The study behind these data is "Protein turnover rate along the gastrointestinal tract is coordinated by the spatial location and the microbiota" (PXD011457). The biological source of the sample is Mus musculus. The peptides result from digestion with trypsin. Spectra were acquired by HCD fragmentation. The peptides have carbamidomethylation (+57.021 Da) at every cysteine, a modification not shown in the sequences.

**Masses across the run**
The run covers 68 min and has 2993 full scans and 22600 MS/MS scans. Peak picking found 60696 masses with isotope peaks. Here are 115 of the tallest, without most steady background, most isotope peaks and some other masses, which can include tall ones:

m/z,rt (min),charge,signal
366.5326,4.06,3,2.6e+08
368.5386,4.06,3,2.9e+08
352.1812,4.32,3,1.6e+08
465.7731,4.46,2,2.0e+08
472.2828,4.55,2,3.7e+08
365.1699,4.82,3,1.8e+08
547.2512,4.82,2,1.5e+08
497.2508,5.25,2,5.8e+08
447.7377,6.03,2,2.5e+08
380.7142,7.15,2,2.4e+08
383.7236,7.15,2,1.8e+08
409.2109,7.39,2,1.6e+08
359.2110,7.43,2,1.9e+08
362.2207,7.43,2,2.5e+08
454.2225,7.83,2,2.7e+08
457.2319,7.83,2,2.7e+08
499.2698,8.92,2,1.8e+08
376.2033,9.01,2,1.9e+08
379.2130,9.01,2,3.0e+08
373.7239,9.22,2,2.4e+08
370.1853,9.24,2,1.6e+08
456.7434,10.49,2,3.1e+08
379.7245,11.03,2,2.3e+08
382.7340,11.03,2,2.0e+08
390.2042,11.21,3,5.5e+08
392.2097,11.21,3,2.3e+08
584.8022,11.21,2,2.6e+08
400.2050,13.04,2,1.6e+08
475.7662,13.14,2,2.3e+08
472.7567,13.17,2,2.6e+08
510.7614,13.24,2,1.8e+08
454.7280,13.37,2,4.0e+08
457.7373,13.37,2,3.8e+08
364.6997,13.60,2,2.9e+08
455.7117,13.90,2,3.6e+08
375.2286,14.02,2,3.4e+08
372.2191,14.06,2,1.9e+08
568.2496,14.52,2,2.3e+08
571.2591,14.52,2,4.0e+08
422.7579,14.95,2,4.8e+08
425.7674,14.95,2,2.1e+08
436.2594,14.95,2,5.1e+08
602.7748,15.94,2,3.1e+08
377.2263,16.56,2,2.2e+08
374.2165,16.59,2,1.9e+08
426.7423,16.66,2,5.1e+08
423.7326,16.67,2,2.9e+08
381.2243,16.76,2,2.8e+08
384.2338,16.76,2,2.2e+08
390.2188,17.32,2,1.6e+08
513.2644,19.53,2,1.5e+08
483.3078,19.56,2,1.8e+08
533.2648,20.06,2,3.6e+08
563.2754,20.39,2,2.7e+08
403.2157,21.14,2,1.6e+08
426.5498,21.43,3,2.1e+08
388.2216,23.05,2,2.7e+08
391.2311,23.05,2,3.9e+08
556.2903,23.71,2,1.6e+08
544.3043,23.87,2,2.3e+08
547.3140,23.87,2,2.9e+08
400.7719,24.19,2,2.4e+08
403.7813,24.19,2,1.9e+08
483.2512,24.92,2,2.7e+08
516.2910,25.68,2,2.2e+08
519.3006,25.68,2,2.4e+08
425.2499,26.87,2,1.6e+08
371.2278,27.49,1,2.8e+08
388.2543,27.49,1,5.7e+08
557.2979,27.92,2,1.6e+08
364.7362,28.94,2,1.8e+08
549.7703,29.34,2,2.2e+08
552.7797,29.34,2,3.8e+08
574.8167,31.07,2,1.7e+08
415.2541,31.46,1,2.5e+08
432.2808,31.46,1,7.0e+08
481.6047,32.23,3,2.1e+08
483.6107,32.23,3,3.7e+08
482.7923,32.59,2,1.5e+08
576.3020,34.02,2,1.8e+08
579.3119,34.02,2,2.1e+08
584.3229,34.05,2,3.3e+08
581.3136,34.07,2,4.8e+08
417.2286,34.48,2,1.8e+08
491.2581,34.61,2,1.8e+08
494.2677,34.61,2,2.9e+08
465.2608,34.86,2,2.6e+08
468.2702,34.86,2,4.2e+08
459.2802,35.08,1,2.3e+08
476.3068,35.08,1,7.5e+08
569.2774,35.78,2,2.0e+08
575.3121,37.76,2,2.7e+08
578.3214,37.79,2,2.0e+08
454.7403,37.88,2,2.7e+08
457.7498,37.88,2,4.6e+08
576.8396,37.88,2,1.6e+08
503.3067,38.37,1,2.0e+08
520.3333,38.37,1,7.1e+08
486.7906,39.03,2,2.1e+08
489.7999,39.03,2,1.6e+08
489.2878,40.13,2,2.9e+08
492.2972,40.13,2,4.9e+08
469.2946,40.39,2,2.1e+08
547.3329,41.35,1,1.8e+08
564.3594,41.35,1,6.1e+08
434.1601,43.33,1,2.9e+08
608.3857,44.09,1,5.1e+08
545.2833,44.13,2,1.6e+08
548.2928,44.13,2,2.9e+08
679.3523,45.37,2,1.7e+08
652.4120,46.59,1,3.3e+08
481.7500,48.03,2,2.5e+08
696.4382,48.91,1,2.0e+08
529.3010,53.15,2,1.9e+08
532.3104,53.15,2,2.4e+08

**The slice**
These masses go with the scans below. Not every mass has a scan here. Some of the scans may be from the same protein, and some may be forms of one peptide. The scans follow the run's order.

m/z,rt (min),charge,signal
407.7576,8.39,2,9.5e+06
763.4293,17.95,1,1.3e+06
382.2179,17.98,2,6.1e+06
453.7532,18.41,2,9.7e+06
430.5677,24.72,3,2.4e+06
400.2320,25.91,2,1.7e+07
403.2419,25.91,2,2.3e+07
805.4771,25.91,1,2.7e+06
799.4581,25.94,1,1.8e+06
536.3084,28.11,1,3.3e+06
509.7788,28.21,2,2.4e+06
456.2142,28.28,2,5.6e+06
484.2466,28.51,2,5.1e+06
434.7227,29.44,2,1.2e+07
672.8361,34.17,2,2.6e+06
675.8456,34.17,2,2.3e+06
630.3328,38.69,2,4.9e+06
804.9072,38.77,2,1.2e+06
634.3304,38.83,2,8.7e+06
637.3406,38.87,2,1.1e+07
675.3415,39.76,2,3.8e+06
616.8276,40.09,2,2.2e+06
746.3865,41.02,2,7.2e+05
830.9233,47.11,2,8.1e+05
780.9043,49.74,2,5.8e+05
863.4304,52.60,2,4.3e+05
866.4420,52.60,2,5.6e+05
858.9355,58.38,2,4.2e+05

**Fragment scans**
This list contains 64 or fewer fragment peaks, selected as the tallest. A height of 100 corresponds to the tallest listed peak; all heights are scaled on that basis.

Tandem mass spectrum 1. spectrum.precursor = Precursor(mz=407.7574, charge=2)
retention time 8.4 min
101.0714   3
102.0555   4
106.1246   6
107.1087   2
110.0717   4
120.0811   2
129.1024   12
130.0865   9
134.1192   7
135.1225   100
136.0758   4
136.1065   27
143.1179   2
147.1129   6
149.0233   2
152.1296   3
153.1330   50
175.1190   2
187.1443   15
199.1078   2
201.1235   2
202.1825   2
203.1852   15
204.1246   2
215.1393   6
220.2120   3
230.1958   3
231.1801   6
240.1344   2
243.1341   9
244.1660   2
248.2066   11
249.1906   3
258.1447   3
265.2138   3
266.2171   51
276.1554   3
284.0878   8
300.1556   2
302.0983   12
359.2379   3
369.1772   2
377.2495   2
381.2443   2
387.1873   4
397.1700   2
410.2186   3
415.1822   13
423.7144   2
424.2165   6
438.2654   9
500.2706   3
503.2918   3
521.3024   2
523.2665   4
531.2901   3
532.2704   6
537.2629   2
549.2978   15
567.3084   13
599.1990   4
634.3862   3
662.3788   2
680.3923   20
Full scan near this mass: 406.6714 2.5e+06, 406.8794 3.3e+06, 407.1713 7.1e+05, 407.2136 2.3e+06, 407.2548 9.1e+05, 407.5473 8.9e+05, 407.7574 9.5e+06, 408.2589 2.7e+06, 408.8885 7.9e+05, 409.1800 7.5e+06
First choice: K[+6.0201]LEGDLK[+6.0201] (toss-up, 50%) or K[+6.0201]LEGDIK[+6.0201] (toss-up, 50%)
Matched peaks under the best match: y1-H2O at 135.1225, y2 at 266.2171, y1 at 153.1330, y1-NH3 at 136.1065, y6 at 680.3923, b5 at 549.2978, y5 at 567.3084, internal LEGD at 415.1822, internal EGD at 302.0983, b2 at 248.2066, y4 at 438.2654, internal LE at 243.1341, internal EGD-H2O at 284.0878, b2-NH3 at 231.1801, b5-NH3 at 532.2704, internal LE-CO at 215.1393, imm. E at 102.0555, b2-H2O at 230.1958, b3-H2O at 359.2379, b5-H2O at 531.2901, y2-NH3 at 249.1906, a2 at 220.2120, a6 at 634.3862, y3 at 381.2443, a5 at 521.3024, b3 at 377.2495, b6 at 662.3788, internal LEG at 300.1556

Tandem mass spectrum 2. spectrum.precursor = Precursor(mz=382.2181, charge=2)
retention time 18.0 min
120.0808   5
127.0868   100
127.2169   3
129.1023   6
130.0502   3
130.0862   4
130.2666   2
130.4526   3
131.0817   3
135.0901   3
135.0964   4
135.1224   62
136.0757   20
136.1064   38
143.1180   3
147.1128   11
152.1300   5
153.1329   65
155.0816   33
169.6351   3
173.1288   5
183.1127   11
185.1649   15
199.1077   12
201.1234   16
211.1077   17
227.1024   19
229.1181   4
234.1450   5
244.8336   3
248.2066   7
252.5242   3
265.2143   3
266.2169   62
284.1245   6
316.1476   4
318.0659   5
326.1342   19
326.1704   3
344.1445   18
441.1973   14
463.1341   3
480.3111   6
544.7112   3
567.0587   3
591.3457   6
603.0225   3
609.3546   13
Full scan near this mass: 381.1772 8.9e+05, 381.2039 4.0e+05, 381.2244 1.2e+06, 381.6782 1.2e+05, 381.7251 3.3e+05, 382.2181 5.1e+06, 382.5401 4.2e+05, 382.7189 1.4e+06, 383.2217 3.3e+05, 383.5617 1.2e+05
First choice: GPEVDIK[+6.0201] (very likely, 95%)
Matched peaks: a2 at 127.0868, y1 at 153.1329, y2 at 266.2169, y1-H2O at 135.1224, y1-NH3 at 136.1064, b2 at 155.0816, internal PE at 227.1024, internal EVD-H2O at 326.1342, internal EVD at 344.1445, internal EV-H2O at 211.1077, internal EV-CO at 201.1234, internal PEVD at 441.1973, y5 at 609.3546, internal PE-CO at 199.1077, y2-H2O at 248.2066, b3 at 284.1245, y4 at 480.3111, y5-H2O at 591.3457, internal EV at 229.1181, internal PEV at 326.1704

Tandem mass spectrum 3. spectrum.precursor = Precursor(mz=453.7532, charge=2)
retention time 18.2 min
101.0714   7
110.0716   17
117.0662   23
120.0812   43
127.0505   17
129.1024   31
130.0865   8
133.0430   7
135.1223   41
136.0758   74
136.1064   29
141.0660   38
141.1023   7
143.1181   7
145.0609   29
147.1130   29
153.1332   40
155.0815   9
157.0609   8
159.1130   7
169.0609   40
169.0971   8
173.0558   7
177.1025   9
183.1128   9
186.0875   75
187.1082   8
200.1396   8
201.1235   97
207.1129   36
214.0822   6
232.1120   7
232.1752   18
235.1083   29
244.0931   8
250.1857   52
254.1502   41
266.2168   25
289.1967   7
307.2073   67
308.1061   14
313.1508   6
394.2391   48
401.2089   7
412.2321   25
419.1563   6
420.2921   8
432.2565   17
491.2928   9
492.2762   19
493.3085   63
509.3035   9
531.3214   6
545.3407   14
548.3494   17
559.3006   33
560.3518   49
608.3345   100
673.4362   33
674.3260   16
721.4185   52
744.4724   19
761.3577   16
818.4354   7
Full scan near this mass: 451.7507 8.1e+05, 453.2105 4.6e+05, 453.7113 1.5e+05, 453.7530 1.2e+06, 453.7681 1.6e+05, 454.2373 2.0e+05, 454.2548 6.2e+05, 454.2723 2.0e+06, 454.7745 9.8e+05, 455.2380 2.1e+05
First choice: ANIDVSGPK[+6.0201] (near certain, 99%)
Matched peaks: y6 at 608.3345, b2 at 186.0875, y3 at 307.2073, y5 at 493.3085, y2 at 250.1857, y7 at 721.4185, y4 at 394.2391, y1-H2O at 135.1223, y1 at 153.1332, b2-NH3 at 169.0609, y1-NH3 at 136.1064, y2-H2O at 232.1752, y8-NH3 at 818.4354, y3-H2O at 289.1967

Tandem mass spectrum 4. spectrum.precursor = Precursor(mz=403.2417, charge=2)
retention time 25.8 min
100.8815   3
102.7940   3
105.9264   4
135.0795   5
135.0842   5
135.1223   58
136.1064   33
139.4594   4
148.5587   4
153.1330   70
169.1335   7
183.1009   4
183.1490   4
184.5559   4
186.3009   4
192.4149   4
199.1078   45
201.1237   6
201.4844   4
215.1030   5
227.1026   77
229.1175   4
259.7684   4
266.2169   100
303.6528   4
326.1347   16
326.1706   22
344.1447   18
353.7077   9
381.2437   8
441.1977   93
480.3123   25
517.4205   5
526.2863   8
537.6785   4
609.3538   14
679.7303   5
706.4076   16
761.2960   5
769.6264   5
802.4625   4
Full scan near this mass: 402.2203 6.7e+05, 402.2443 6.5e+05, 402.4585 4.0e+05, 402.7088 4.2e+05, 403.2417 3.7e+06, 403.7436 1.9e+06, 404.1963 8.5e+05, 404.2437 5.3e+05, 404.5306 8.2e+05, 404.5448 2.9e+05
First choice: VPEVDIK[+6.0201] (near certain, 99%)
Matched peaks: y2 at 266.2169, internal PEVD at 441.1977, internal PE at 227.1026, y1 at 153.1330, y1-H2O at 135.1223, internal PE-CO at 199.1078, y1-NH3 at 136.1064, y4 at 480.3123, b3 at 326.1706, internal EVD at 344.1447, y6 at 706.4076, internal EVD-H2O at 326.1347, y5 at 609.3538, y6^2 at 353.7077, y3 at 381.2437, a2 at 169.1335, internal EV-CO at 201.1237, internal VD at 215.1030, internal EV at 229.1175

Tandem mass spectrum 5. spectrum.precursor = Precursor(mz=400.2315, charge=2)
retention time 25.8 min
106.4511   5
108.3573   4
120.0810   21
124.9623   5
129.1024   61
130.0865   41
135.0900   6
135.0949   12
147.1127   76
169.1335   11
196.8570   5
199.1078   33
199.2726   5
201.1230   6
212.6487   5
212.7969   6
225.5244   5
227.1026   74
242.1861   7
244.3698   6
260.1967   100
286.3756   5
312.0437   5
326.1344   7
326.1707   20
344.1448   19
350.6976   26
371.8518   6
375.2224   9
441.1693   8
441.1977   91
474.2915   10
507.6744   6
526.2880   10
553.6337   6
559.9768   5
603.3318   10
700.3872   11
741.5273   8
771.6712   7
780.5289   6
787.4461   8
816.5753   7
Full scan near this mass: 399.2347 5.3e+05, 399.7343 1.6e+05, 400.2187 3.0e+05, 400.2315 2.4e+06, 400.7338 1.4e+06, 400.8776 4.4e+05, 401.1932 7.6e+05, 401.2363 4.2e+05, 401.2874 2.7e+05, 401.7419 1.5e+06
Relative to scan 4, this peptide measures about 6.02 Da lighter. The peaks in common include scan 4's b3. Shifted by that mass: that scan's y1 to 147.1127, y2 to 260.1967, y3 to 375.2224, y4 to 474.2915, y5 to 603.3318.
First choice: VPEVDIK (near certain, 99%)
Matched peaks: y2 at 260.1967, internal PEVD at 441.1977, y1 at 147.1127, internal PE at 227.1026, y1-H2O at 129.1024, y1-NH3 at 130.0865, internal PE-CO at 199.1078, y6^2 at 350.6976, b3 at 326.1707, internal EVD at 344.1448, a2 at 169.1335, y6 at 700.3872, y4 at 474.2915, y5 at 603.3318, y3 at 375.2224, y2-H2O at 242.1861, internal EVD-H2O at 326.1344

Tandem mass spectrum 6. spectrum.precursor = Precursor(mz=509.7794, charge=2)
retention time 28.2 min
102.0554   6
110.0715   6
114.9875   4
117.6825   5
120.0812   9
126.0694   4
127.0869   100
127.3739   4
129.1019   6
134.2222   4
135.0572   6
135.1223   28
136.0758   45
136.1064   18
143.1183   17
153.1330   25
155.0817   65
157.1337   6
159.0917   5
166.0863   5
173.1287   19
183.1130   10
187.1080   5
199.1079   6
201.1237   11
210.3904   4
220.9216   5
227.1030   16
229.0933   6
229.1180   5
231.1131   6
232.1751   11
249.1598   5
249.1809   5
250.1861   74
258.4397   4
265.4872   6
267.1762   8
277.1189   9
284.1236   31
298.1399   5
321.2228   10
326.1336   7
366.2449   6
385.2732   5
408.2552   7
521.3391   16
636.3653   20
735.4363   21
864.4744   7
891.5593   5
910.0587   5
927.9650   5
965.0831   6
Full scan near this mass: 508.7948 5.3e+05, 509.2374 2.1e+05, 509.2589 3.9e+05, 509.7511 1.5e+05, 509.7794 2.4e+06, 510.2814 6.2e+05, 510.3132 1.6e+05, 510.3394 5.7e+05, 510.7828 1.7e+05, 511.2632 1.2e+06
First choice: GPEVDISAPK[+6.0201] (near certain, 99%)
Matched peaks: a2 at 127.0869, y2 at 250.1861, b2 at 155.0817, b3 at 284.1236, y1-H2O at 135.1223, y1 at 153.1330, y7 at 735.4363, y6 at 636.3653, internal IS-CO at 173.1287, y1-NH3 at 136.1064, y5 at 521.3391, internal PE at 227.1030, y2-H2O at 232.1751, internal IS at 201.1237, y3 at 321.2228, internal IS-H2O at 183.1130, y8 at 864.4744, y4 at 408.2552, internal PE-CO at 199.1079, imm. E at 102.0554, internal EV at 229.1180

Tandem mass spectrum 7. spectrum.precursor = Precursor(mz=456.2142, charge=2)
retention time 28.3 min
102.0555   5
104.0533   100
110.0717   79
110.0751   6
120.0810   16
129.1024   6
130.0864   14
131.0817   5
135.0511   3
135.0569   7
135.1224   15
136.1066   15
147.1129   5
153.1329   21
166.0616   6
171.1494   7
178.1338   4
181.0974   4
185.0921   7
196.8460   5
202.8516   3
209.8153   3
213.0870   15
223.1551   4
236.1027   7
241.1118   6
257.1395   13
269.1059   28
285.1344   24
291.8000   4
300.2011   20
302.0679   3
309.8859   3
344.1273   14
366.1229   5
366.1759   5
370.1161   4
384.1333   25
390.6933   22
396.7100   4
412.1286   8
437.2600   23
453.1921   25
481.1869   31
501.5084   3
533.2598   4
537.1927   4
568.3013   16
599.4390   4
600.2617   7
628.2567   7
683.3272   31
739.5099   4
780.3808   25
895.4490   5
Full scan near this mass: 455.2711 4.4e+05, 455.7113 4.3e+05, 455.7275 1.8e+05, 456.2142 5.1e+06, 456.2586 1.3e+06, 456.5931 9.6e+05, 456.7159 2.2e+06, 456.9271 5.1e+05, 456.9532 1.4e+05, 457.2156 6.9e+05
First choice: MPDMHFK[+6.0201] (near certain, 99%)
Matched peaks: imm. M at 104.0533, imm. H at 110.0717, internal PDMH at 481.1869, y5 at 683.3272, internal MH at 269.1059, internal DMH at 384.1333, y6 at 780.3808, internal HF at 285.1344, y3 at 437.2600, y6^2 at 390.6933, y1 at 153.1329, y2 at 300.2011, y4 at 568.3013, imm. F at 120.0810, y1-H2O at 135.1224, y1-NH3 at 136.1066, internal PD at 213.0870, b3 at 344.1273, internal HF-CO at 257.1395, internal PDMHF at 628.2567, internal PD-CO at 185.0921, internal MH-CO at 241.1118

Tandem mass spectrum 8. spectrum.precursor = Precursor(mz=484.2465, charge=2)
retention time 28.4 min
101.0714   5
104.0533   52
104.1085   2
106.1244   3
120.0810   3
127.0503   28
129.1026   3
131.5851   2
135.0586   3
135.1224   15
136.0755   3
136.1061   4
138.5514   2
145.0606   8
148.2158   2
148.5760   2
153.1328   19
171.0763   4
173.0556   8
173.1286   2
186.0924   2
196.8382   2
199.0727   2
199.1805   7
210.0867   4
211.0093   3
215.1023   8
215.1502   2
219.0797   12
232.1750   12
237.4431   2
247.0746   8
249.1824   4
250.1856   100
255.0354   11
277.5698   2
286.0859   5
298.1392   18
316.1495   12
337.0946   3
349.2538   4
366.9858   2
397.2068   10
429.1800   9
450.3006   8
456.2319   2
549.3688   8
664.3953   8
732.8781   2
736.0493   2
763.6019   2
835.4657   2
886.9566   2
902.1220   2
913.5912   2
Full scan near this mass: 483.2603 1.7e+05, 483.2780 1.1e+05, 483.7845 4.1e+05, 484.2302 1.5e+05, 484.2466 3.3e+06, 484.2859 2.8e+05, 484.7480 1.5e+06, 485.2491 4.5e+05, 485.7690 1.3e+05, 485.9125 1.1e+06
First choice: GDMDVTVPK[+6.0201] (near certain, 99%)
Matched peaks: y2 at 250.1856, imm. M at 104.0533, y1 at 153.1328, internal DVT-H2O at 298.1392, y1-H2O at 135.1224, y2-H2O at 232.1750, internal DVT at 316.1495, internal DM-CO at 219.0797, internal DM at 247.0746, y6 at 664.3953, y5 at 549.3688, internal DV at 215.1023, b2 at 173.0556, y4 at 450.3006, a2 at 145.0606, b3-H2O at 286.0859, y3 at 349.2538, y1-NH3 at 136.1061

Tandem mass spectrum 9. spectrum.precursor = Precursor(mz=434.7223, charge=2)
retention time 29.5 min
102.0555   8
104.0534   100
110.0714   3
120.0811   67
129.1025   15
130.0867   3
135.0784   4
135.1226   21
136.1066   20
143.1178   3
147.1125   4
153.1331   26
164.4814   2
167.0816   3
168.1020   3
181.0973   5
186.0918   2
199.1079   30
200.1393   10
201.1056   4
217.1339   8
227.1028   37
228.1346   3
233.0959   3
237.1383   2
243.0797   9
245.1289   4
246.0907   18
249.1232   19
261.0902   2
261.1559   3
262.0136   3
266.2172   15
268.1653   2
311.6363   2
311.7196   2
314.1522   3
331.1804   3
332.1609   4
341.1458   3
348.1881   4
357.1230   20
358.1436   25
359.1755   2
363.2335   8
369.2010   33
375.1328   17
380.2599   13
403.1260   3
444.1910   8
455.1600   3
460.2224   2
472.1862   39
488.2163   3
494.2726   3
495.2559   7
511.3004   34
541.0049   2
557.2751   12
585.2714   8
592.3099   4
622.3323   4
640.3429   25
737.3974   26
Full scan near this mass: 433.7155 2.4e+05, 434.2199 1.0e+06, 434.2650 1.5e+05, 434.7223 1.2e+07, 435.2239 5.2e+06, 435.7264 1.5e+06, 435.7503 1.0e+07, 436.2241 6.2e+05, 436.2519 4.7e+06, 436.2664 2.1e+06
First choice: MPEMNIK[+6.0201] (near certain, 99%)
Matched peaks: imm. M at 104.0534, internal PEMN at 472.1862, internal PE at 227.1028, y4 at 511.3004, y6^2 at 369.2010, internal PE-CO at 199.1079, y1 at 153.1331, y6 at 737.3974, b3 at 358.1436, y5 at 640.3429, y1-H2O at 135.1226, y1-NH3 at 136.1066, internal EMN-H2O at 357.1230, internal MN at 246.0907, internal EMN at 375.1328, y2 at 266.2172, y3 at 380.2599, internal NI-CO at 200.1393, internal EM-H2O at 243.0797, imm. E at 102.0555, internal PEMNI at 585.2714, y3-NH3 at 363.2335, y5-H2O at 622.3323, a2 at 201.1056, internal EM-CO at 233.0959, y4-NH3 at 494.2726, internal EMNI at 488.2163, internal NI at 228.1346, internal MNI at 359.1755, internal EM at 261.0902

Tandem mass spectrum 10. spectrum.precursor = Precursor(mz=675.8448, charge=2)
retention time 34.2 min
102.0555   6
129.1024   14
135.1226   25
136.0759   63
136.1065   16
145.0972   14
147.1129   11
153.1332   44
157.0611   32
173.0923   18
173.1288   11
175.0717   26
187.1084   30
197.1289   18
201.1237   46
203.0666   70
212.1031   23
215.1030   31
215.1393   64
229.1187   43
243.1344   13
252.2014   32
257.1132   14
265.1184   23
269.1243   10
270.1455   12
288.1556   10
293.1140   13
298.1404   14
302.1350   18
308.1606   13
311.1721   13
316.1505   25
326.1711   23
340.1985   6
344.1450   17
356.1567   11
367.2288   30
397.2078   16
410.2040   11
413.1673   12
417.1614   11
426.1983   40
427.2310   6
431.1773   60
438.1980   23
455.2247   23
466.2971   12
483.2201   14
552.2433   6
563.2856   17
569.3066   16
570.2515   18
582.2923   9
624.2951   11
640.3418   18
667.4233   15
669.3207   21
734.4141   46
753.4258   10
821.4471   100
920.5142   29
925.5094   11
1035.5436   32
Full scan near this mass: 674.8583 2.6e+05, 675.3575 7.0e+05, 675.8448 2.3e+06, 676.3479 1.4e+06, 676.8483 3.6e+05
First choice: SDIDVSGPNVDVK[+6.0201] (near certain, 99%)
Matched peaks: y8 at 821.4471, b2 at 203.0666, b4 at 431.1773, y7 at 734.4141, y1 at 153.1332, internal PNVD at 426.1983, y2 at 252.2014, y10 at 1035.5436, y3 at 367.2288, y9 at 920.5142, a2 at 175.0717, y1-H2O at 135.1226, b3 at 316.1505, internal DVS at 302.1350, internal DID at 344.1450, y1-NH3 at 136.1065, b3-H2O at 298.1404, internal PNV at 311.1721, b4-H2O at 413.1673, y4 at 466.2971, internal SGPN at 356.1567, a3 at 288.1556, internal GPN at 269.1243

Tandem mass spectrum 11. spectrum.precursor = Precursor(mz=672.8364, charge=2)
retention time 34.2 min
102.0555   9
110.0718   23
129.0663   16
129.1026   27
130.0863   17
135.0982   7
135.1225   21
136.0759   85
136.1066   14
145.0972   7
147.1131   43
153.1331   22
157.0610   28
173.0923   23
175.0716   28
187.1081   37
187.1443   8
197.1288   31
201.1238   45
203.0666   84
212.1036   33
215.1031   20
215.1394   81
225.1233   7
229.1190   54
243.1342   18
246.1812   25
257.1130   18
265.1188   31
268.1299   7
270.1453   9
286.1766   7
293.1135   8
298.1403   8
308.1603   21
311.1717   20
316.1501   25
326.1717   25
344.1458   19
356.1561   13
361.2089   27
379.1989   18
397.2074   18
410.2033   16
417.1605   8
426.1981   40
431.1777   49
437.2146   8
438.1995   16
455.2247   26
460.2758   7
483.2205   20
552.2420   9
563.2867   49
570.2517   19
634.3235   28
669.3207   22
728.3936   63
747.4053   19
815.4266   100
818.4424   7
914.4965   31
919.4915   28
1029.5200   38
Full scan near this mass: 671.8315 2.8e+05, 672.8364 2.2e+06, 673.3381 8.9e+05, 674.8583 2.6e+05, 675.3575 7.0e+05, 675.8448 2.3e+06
Compared with scan 10, this peptide measures about 6.02 Da lighter. The peaks in common include scan 10's b2, b3 and b4. Moved by the same mass: scan 10's y1 to 147.1131, y2 to 246.1812, y3 to 361.2089, y4 to 460.2758, y7 to 728.3936.
First choice: SDIDVSGPNVDVK (near certain, 99%)
Matched peaks: y8 at 815.4266, b2 at 203.0666, y7 at 728.3936, b4 at 431.1777, y1 at 147.1131, internal PNVD at 426.1981, y10 at 1029.5200, y9 at 914.4965, a2 at 175.0716, y3 at 361.2089, y1-H2O at 129.1026, b3 at 316.1501, y2 at 246.1812, internal PNV at 311.1717, internal DID at 344.1458, y1-NH3 at 130.0863, internal SGPN at 356.1561, b3-H2O at 298.1403, y4 at 460.2758

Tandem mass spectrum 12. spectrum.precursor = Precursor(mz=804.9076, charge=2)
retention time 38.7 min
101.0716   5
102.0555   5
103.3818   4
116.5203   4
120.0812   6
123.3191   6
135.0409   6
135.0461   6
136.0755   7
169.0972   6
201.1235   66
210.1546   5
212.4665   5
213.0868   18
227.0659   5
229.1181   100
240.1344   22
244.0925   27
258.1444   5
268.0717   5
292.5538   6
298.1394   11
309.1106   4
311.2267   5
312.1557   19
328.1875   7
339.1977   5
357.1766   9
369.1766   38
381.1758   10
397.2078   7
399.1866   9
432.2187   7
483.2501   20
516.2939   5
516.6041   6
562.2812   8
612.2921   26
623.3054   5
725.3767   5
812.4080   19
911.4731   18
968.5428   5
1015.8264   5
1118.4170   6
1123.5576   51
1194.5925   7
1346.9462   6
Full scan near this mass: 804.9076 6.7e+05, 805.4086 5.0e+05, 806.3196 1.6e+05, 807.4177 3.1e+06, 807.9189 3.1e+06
First choice: VEVSAPDVSIEGSEGK[+6.0201] (near certain, 99%)
Matched peaks: b2 at 229.1181, a2 at 201.1235, y11 at 1123.5576, y6 at 612.2921, internal VSA-H2O at 240.1344, y5 at 483.2501, internal PDV at 312.1557, y8 at 812.4080, internal PD at 213.0868, y9 at 911.4731, internal PDVS at 399.1866, y11^2 at 562.2812, y12 at 1194.5925, b4-H2O at 397.2078, b3 at 328.1875, internal AP at 169.0972, internal VSA at 258.1444, y7 at 725.3767, imm. E at 102.0555, y2 at 210.1546, y3 at 339.1977

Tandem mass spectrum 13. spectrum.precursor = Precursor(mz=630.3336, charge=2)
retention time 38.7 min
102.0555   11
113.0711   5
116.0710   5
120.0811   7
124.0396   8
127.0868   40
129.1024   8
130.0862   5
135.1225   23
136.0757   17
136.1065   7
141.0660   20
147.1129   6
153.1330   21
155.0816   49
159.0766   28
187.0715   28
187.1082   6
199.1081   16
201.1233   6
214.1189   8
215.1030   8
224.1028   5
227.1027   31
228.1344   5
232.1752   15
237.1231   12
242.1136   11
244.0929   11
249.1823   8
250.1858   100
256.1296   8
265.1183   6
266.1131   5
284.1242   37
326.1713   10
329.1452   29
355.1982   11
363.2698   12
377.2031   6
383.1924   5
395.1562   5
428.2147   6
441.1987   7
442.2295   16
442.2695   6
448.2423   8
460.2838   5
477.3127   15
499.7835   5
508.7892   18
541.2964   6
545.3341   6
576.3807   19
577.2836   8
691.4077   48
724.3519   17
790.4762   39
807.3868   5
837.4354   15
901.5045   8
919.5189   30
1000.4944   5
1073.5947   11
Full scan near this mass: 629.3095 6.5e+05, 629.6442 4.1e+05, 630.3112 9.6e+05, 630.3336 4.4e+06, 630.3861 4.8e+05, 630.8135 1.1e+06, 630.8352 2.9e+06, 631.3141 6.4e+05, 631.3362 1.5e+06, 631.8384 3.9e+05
First choice: GEGPEVDVNLPK[+6.0201] (near certain, 99%)
Matched peaks: y2 at 250.1858, internal GP at 155.0816, y6 at 691.4077, internal GP-CO at 127.0868, y7 at 790.4762, internal EGP at 284.1242, internal PE at 227.1027, y8 at 919.5189, internal DVN at 329.1452, a2 at 159.0766, b2 at 187.0715, y1-H2O at 135.1225, y1 at 153.1330, y5 at 576.3807, y9^2 at 508.7892, internal DVNL at 442.2295, internal PE-CO at 199.1081, y2-H2O at 232.1752, y4 at 477.3127, y3 at 363.2698, b3 at 244.0929, imm. E at 102.0555, y10 at 1073.5947, internal PEV at 326.1713, internal VD at 215.1030, y8-H2O at 901.5045, internal VN at 214.1189, internal PEVD at 441.1987, y1-NH3 at 136.1065, internal VDVN at 428.2147, internal VD-CO at 187.1082, internal EGP-H2O at 266.1131, y9-H2O^2 at 499.7835, internal GPEV at 383.1924, internal NL at 228.1344, y4-NH3 at 460.2838

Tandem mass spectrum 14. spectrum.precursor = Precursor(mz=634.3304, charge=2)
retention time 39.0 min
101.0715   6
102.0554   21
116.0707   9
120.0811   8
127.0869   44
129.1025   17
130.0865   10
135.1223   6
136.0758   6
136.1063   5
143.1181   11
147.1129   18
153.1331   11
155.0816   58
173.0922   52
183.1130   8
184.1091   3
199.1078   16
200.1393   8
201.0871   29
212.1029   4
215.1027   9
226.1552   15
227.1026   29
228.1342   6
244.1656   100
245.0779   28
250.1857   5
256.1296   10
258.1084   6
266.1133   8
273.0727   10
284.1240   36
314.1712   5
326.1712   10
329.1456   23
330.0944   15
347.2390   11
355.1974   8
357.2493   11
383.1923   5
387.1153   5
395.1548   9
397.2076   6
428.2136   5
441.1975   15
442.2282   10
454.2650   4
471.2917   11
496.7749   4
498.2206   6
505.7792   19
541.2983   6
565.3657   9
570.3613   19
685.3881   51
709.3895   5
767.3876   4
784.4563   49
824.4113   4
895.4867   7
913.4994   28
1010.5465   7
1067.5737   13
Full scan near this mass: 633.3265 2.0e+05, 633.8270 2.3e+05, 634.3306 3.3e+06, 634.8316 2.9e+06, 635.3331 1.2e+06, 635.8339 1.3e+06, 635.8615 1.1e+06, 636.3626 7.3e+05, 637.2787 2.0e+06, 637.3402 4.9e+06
First choice: AEGPEVDVNLPK (near certain, 99%)
Matched peaks: y2 at 244.1656, internal GP at 155.0816, a2 at 173.0922, y6 at 685.3881, y7 at 784.4563, internal GP-CO at 127.0869, internal EGP at 284.1240, b2 at 201.0871, internal PE at 227.1026, y8 at 913.4994, internal DVN at 329.1456, imm. E at 102.0554, y5 at 570.3613, y9^2 at 505.7792, y1 at 147.1129, y1-H2O at 129.1025, internal PE-CO at 199.1078, internal PEVD at 441.1975, y2-H2O at 226.1552, y10 at 1067.5737, y3 at 357.2493, y4 at 471.2917, y1-NH3 at 130.0865, internal PEV at 326.1712, internal DVNL at 442.2282, internal VD at 215.1027, internal NL-CO at 200.1393, internal EGP-H2O at 266.1133, y8-H2O at 895.4867, y9 at 1010.5465, internal NL at 228.1342, b3 at 258.1084, internal GPEV at 383.1923, internal VDVN at 428.2136, internal VDV at 314.1712, y4-NH3 at 454.2650, y9-H2O^2 at 496.7749

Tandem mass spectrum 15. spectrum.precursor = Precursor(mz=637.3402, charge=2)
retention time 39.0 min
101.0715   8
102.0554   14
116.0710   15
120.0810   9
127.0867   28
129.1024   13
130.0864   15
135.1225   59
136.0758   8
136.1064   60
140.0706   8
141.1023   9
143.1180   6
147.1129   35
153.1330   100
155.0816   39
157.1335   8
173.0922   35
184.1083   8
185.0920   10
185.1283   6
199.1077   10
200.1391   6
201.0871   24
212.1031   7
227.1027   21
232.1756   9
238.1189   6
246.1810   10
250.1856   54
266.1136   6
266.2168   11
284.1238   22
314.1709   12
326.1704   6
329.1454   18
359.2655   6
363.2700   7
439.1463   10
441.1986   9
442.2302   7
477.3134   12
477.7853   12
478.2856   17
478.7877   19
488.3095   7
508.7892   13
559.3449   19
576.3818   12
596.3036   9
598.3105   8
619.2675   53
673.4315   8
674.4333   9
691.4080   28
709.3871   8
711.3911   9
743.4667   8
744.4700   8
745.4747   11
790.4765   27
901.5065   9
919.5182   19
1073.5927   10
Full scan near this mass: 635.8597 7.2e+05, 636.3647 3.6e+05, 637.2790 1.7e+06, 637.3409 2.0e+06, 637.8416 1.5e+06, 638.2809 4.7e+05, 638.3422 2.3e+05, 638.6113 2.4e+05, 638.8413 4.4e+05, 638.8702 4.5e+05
Against scan 14, the neutral mass is about 6.02 Da heavier. Shared peaks include that scan's b2. Moved by the same mass: that scan's y1 to 153.1330, y2 to 250.1856, y3 to 363.2700, y4 to 477.3134, y5 to 576.3818.
First choice: AEGPEVDVNLPK[+6.0201] (near certain, 99%)
Matched peaks: y1 at 153.1330, y1-NH3 at 136.1064, y1-H2O at 135.1225, y2 at 250.1856, a2 at 173.0922, y6 at 691.4080, y7 at 790.4765, b2 at 201.0871, internal EGP at 284.1238, y8 at 919.5182, internal DVN at 329.1454, imm. E at 102.0554, y9^2 at 508.7892, internal VDV at 314.1709, y5 at 576.3818, y4 at 477.3134, y10 at 1073.5927, y8-H2O at 901.5065, internal PEVD at 441.1986, y2-H2O at 232.1756, internal DVNL at 442.2302, y3 at 363.2700, internal EGP-H2O at 266.1136, internal PEV at 326.1704

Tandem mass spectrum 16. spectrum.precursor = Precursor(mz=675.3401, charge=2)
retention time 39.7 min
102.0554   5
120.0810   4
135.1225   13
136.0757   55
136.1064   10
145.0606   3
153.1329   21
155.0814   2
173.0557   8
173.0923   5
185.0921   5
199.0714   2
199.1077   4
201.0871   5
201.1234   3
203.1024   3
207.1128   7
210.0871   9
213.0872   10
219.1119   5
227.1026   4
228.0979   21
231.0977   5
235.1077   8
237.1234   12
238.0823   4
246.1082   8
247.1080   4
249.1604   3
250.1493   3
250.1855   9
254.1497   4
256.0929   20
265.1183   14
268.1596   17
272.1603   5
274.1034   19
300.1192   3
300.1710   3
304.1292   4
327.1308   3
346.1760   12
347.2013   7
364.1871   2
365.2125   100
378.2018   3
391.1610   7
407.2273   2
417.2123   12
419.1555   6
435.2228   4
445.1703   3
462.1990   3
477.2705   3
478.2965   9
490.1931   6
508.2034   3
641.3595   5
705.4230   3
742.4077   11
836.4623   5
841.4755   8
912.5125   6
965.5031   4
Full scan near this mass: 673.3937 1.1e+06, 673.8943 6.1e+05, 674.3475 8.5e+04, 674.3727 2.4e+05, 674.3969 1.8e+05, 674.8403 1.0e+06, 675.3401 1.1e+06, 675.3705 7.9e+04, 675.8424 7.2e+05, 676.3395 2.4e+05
First choice: AESPEMEVNLPK[+6.0201] (likely, 80%)
Matched peaks: y1 at 153.1329, y1-H2O at 135.1225, y1-NH3 at 136.1064, y2 at 250.1855, a2 at 173.0923, y7 at 836.4623, b2 at 201.0871, imm. E at 102.0554, y8 at 965.5031, y6 at 705.4230

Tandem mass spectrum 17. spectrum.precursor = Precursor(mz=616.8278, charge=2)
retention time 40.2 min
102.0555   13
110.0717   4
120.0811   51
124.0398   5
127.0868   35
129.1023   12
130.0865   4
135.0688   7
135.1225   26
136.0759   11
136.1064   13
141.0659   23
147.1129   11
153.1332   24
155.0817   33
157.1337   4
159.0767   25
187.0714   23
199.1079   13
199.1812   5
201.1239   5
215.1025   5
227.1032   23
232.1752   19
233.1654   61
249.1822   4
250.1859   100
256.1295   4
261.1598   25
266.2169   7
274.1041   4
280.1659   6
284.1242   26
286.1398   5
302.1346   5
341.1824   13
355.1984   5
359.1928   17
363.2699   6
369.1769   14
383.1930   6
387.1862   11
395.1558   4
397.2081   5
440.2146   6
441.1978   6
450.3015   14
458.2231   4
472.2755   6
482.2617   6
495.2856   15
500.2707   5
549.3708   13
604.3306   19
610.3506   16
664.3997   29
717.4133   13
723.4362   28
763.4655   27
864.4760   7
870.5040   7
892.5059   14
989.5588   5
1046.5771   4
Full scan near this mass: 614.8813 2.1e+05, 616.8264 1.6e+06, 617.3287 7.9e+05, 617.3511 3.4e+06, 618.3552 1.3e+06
First choice: GEGPEVDVSLPK[+6.0201] (near certain, 99%)
Matched peaks: y2 at 250.1859, y6 at 664.3997, y7 at 763.4655, internal EGP at 284.1242, y1-H2O at 135.1225, a2 at 159.0767, y1 at 153.1332, b2 at 187.0714, y2-H2O at 232.1752, y9^2 at 495.2856, y8 at 892.5059, y4 at 450.3015, y5 at 549.3708, y1-NH3 at 136.1064, imm. E at 102.0555, internal GPEV at 383.1930, y3 at 363.2699, internal PEVD at 441.1978, internal DVS at 302.1346, y9 at 989.5588, y10 at 1046.5771

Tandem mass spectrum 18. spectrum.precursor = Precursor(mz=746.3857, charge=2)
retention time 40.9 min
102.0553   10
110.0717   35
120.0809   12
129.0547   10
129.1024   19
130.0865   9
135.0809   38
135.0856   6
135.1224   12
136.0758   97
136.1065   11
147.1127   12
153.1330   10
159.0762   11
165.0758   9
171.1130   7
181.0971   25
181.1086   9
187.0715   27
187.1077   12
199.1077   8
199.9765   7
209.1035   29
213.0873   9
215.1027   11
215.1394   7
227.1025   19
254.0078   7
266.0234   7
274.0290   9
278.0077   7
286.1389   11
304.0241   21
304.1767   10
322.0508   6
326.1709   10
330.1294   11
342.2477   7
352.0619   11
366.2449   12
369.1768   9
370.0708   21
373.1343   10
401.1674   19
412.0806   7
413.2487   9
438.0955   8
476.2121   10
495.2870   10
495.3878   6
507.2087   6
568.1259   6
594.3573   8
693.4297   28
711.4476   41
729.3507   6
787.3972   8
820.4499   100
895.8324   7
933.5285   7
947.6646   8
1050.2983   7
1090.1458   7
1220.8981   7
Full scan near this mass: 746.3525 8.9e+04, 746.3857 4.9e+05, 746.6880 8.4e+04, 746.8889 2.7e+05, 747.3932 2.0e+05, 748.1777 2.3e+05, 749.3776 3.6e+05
First choice: ADVDASLPEVEGGVK[+6.0201] (near certain, 99%)
Matched peaks: y8 at 820.4499, b2 at 187.0715, b4 at 401.1674, y4 at 366.2449, y1-H2O at 135.1224, a2 at 159.0762, b3 at 286.1389, internal DVD at 330.1294, y1-NH3 at 136.1065, y1 at 153.1330, imm. E at 102.0553, internal PEV at 326.1709, y5 at 495.2870, y6 at 594.3573, y9 at 933.5285

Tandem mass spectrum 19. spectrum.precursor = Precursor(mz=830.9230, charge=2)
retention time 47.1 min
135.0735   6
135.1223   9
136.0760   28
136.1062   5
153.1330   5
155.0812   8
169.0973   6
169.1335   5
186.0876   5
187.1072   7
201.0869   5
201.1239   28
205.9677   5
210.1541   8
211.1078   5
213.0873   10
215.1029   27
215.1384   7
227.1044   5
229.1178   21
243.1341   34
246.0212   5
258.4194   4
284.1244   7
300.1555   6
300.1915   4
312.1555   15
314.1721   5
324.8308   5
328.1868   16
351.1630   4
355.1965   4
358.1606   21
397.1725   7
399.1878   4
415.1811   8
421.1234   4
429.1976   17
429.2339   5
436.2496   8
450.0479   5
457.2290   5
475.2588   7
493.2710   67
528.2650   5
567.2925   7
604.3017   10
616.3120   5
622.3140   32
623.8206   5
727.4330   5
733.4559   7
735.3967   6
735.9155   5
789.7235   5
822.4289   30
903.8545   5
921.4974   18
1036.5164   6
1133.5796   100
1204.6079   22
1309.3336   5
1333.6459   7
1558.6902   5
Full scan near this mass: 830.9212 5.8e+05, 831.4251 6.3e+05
First choice: VDIEAPDVSIEGPEGK[+6.0201] (near certain, 99%)
Matched peaks: y11 at 1133.5796, y5 at 493.2710, internal IE at 243.1341, y6 at 622.3140, y8 at 822.4289, internal SI at 201.1239, b2 at 215.1029, y12 at 1204.6079, internal DIE at 358.1606, internal DI at 229.1178, y9 at 921.4974, internal DIEA at 429.1976, b3 at 328.1868, internal PDV at 312.1555, internal PD at 213.0873, y6-H2O at 604.3017, y1-H2O at 135.1223, y4 at 436.2496, internal GP at 155.0812, y2 at 210.1541, internal APD at 284.1244, y5-H2O at 475.2588, a2 at 187.1072, internal IE-CO at 215.1384, y13 at 1333.6459, y11^2 at 567.2925, y7 at 735.3967, y10 at 1036.5164, internal IEG at 300.1555, internal AP at 169.0973, internal EA at 201.0869, a4 at 429.2339, b4 at 457.2290, internal PE at 227.1044, b5 at 528.2650, y1-NH3 at 136.1062, internal IEA at 314.1721, y1 at 153.1330, internal PDVS at 399.1878, a3 at 300.1915

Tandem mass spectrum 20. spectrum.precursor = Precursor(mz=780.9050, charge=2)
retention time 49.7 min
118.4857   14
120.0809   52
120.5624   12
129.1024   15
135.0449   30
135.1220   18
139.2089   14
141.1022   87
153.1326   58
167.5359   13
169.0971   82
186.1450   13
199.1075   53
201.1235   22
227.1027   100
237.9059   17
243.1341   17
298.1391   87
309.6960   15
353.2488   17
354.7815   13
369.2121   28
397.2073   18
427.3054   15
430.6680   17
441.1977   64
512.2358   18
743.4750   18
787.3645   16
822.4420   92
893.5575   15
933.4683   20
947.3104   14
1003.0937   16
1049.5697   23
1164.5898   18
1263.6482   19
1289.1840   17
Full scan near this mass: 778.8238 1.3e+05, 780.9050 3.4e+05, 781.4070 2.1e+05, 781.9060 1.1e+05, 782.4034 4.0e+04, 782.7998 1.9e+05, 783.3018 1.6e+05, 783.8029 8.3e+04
First choice: APEVDVQGPEWSLK[+6.0201] (near certain, 99%)
Matched peaks: internal PE at 227.1027, y7 at 822.4420, a2 at 141.1022, b3 at 298.1391, b2 at 169.0971, internal PEVD at 441.1977, y1 at 153.1326, internal PE-CO at 199.1075, a4 at 369.2121, y9 at 1049.5697, internal SL at 201.1235, y8-NH3 at 933.4683, y1-H2O at 135.1220, b4 at 397.2073, b5 at 512.2358, y10 at 1164.5898, y3 at 353.2488

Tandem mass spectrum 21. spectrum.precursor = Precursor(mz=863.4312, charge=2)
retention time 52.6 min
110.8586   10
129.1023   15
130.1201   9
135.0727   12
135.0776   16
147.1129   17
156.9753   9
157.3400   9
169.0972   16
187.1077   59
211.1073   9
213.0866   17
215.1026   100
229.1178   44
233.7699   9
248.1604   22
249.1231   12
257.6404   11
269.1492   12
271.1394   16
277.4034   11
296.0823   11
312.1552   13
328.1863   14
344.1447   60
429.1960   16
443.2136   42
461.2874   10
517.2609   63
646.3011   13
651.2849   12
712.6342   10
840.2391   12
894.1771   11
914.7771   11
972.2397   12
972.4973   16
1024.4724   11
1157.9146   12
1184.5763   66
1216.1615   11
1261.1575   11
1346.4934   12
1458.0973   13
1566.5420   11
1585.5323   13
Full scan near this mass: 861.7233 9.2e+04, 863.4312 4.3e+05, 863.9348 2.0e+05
First choice: VDIDVPDVNIEGPDTK (near certain, 99%)
Matched peaks: b2 at 215.1026, y11 at 1184.5763, y5 at 517.2609, internal DID at 344.1447, a2 at 187.1077, internal DI at 229.1178, b4 at 443.2136, y2 at 248.1604, y1 at 147.1129, internal PD at 213.0866, y9 at 972.4973, y1-H2O at 129.1023, b3 at 328.1863, internal DVP at 312.1552, y6 at 646.3011

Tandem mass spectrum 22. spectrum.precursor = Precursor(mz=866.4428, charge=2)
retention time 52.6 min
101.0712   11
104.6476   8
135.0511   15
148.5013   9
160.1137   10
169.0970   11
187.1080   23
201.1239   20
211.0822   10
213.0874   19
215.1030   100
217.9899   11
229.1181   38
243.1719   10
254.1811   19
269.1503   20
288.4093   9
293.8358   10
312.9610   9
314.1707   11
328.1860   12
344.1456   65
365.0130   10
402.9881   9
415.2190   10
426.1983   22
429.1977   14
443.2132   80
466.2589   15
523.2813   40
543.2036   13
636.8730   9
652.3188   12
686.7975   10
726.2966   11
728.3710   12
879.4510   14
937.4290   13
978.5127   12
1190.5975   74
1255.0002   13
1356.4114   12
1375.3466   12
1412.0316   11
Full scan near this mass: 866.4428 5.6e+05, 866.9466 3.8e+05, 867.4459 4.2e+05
Relative to scan 21, this peptide measures about 6.02 Da heavier. The peaks in common include that scan's b2, b3 and b4. Moved by the same mass: that scan's y2 to 254.1811, y5 to 523.2813, y6 to 652.3188, y9 to 978.5127, y11 to 1190.5975.
First choice: VDIDVPDVNIEGPDTK[+6.0201] (near certain, 99%)
Matched peaks: b2 at 215.1030, b4 at 443.2132, y11 at 1190.5975, internal DID at 344.1456, y5 at 523.2813, internal DI at 229.1181, a2 at 187.1080, internal PDVN at 426.1983, internal DI-CO at 201.1239, internal PD at 213.0874, y2 at 254.1811, y4 at 466.2589, y8 at 879.4510, y6 at 652.3188, y9 at 978.5127, b3 at 328.1860, a4 at 415.2190

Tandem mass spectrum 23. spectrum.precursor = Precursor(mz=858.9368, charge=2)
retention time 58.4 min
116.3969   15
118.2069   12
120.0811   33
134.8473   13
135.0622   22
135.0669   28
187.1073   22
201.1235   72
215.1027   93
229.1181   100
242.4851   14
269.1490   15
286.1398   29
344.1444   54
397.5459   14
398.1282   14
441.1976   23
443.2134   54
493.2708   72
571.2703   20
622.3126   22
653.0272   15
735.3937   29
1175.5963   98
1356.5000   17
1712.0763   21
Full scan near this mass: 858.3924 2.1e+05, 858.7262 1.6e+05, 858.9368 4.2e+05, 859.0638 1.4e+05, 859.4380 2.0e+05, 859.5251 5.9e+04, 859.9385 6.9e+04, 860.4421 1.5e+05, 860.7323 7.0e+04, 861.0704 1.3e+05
First choice: VDIDVPDLDIEGPEGK[+6.0201] (very likely, 90%)
Matched peaks: internal DI at 229.1181, y11 at 1175.5963, b2 at 215.1027, y5 at 493.2708, internal DI-CO at 201.1235, internal DID at 344.1444, b4 at 443.2134, y7 at 735.3937, internal PDLD at 441.1976, a2 at 187.1073, y6 at 622.3126

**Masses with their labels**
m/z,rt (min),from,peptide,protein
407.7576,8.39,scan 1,K[+6.0201]LEGDLK[+6.0201] (I or L uncertain),Ahnak (or a close relative)
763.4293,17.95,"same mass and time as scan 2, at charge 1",GPEVDIK[+6.0201],Ahnak
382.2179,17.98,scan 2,GPEVDIK[+6.0201],Ahnak
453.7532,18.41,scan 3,ANIDVSGPK[+6.0201],Ahnak
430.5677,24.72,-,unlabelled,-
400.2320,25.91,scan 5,VPEVDIK,Ahnak
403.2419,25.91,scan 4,VPEVDIK[+6.0201],Ahnak
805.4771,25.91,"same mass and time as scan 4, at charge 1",VPEVDIK[+6.0201],Ahnak
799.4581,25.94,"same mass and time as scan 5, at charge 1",VPEVDIK,Ahnak
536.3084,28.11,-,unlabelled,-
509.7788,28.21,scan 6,GPEVDISAPK[+6.0201],Ahnak
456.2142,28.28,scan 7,MPDMHFK[+6.0201],Ahnak
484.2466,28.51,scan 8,GDMDVTVPK[+6.0201],Ahnak
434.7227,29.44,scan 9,MPEMNIK[+6.0201],Ahnak
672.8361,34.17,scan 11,SDIDVSGPNVDVK,Ahnak
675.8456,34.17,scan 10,SDIDVSGPNVDVK[+6.0201],Ahnak
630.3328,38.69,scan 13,GEGPEVDVNLPK[+6.0201],Ahnak
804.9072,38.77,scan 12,VEVSAPDVSIEGSEGK[+6.0201],Ahnak
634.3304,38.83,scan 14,AEGPEVDVNLPK,Ahnak
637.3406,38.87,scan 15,AEGPEVDVNLPK[+6.0201],Ahnak
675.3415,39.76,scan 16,AESPEMEVNLPK[+6.0201] (uncertain),"Ahnak, if the peptide is right"
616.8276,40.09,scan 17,GEGPEVDVSLPK[+6.0201],Ahnak
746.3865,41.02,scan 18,ADVDASLPEVEGGVK[+6.0201],Ahnak
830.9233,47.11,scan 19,VDIEAPDVSIEGPEGK[+6.0201],Ahnak
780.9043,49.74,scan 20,APEVDVQGPEWSLK[+6.0201],Ahnak
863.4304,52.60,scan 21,VDIDVPDVNIEGPDTK,Ahnak
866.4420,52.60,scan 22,VDIDVPDVNIEGPDTK[+6.0201],Ahnak
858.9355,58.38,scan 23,VDIDVPDLDIEGPEGK[+6.0201],Ahnak

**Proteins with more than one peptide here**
- Scans 1, 2, 3, 4, 5, 6, 7, 8, 9, 10, 11, 12, 13, 14, 15, 17, 18, 19, 20, 21, 22 and 23: 18 peptides of AHNAK nucleoprotein (Ahnak, E9Q616). These scans cover residues 763-774, 784-799, 903-915, 935-941, 969-975, 1111-1124, 1184-1190, 1210-1218, 1413-1428, 1462-1476, 1530-1554, 1860-1875, 2468-2474, 2596-2602, 2893-2904, 3059-3068 and 3345-3356 of its 5656 residues. 1 of the peptides could also come from a close relative. Scan 16 may belong here too.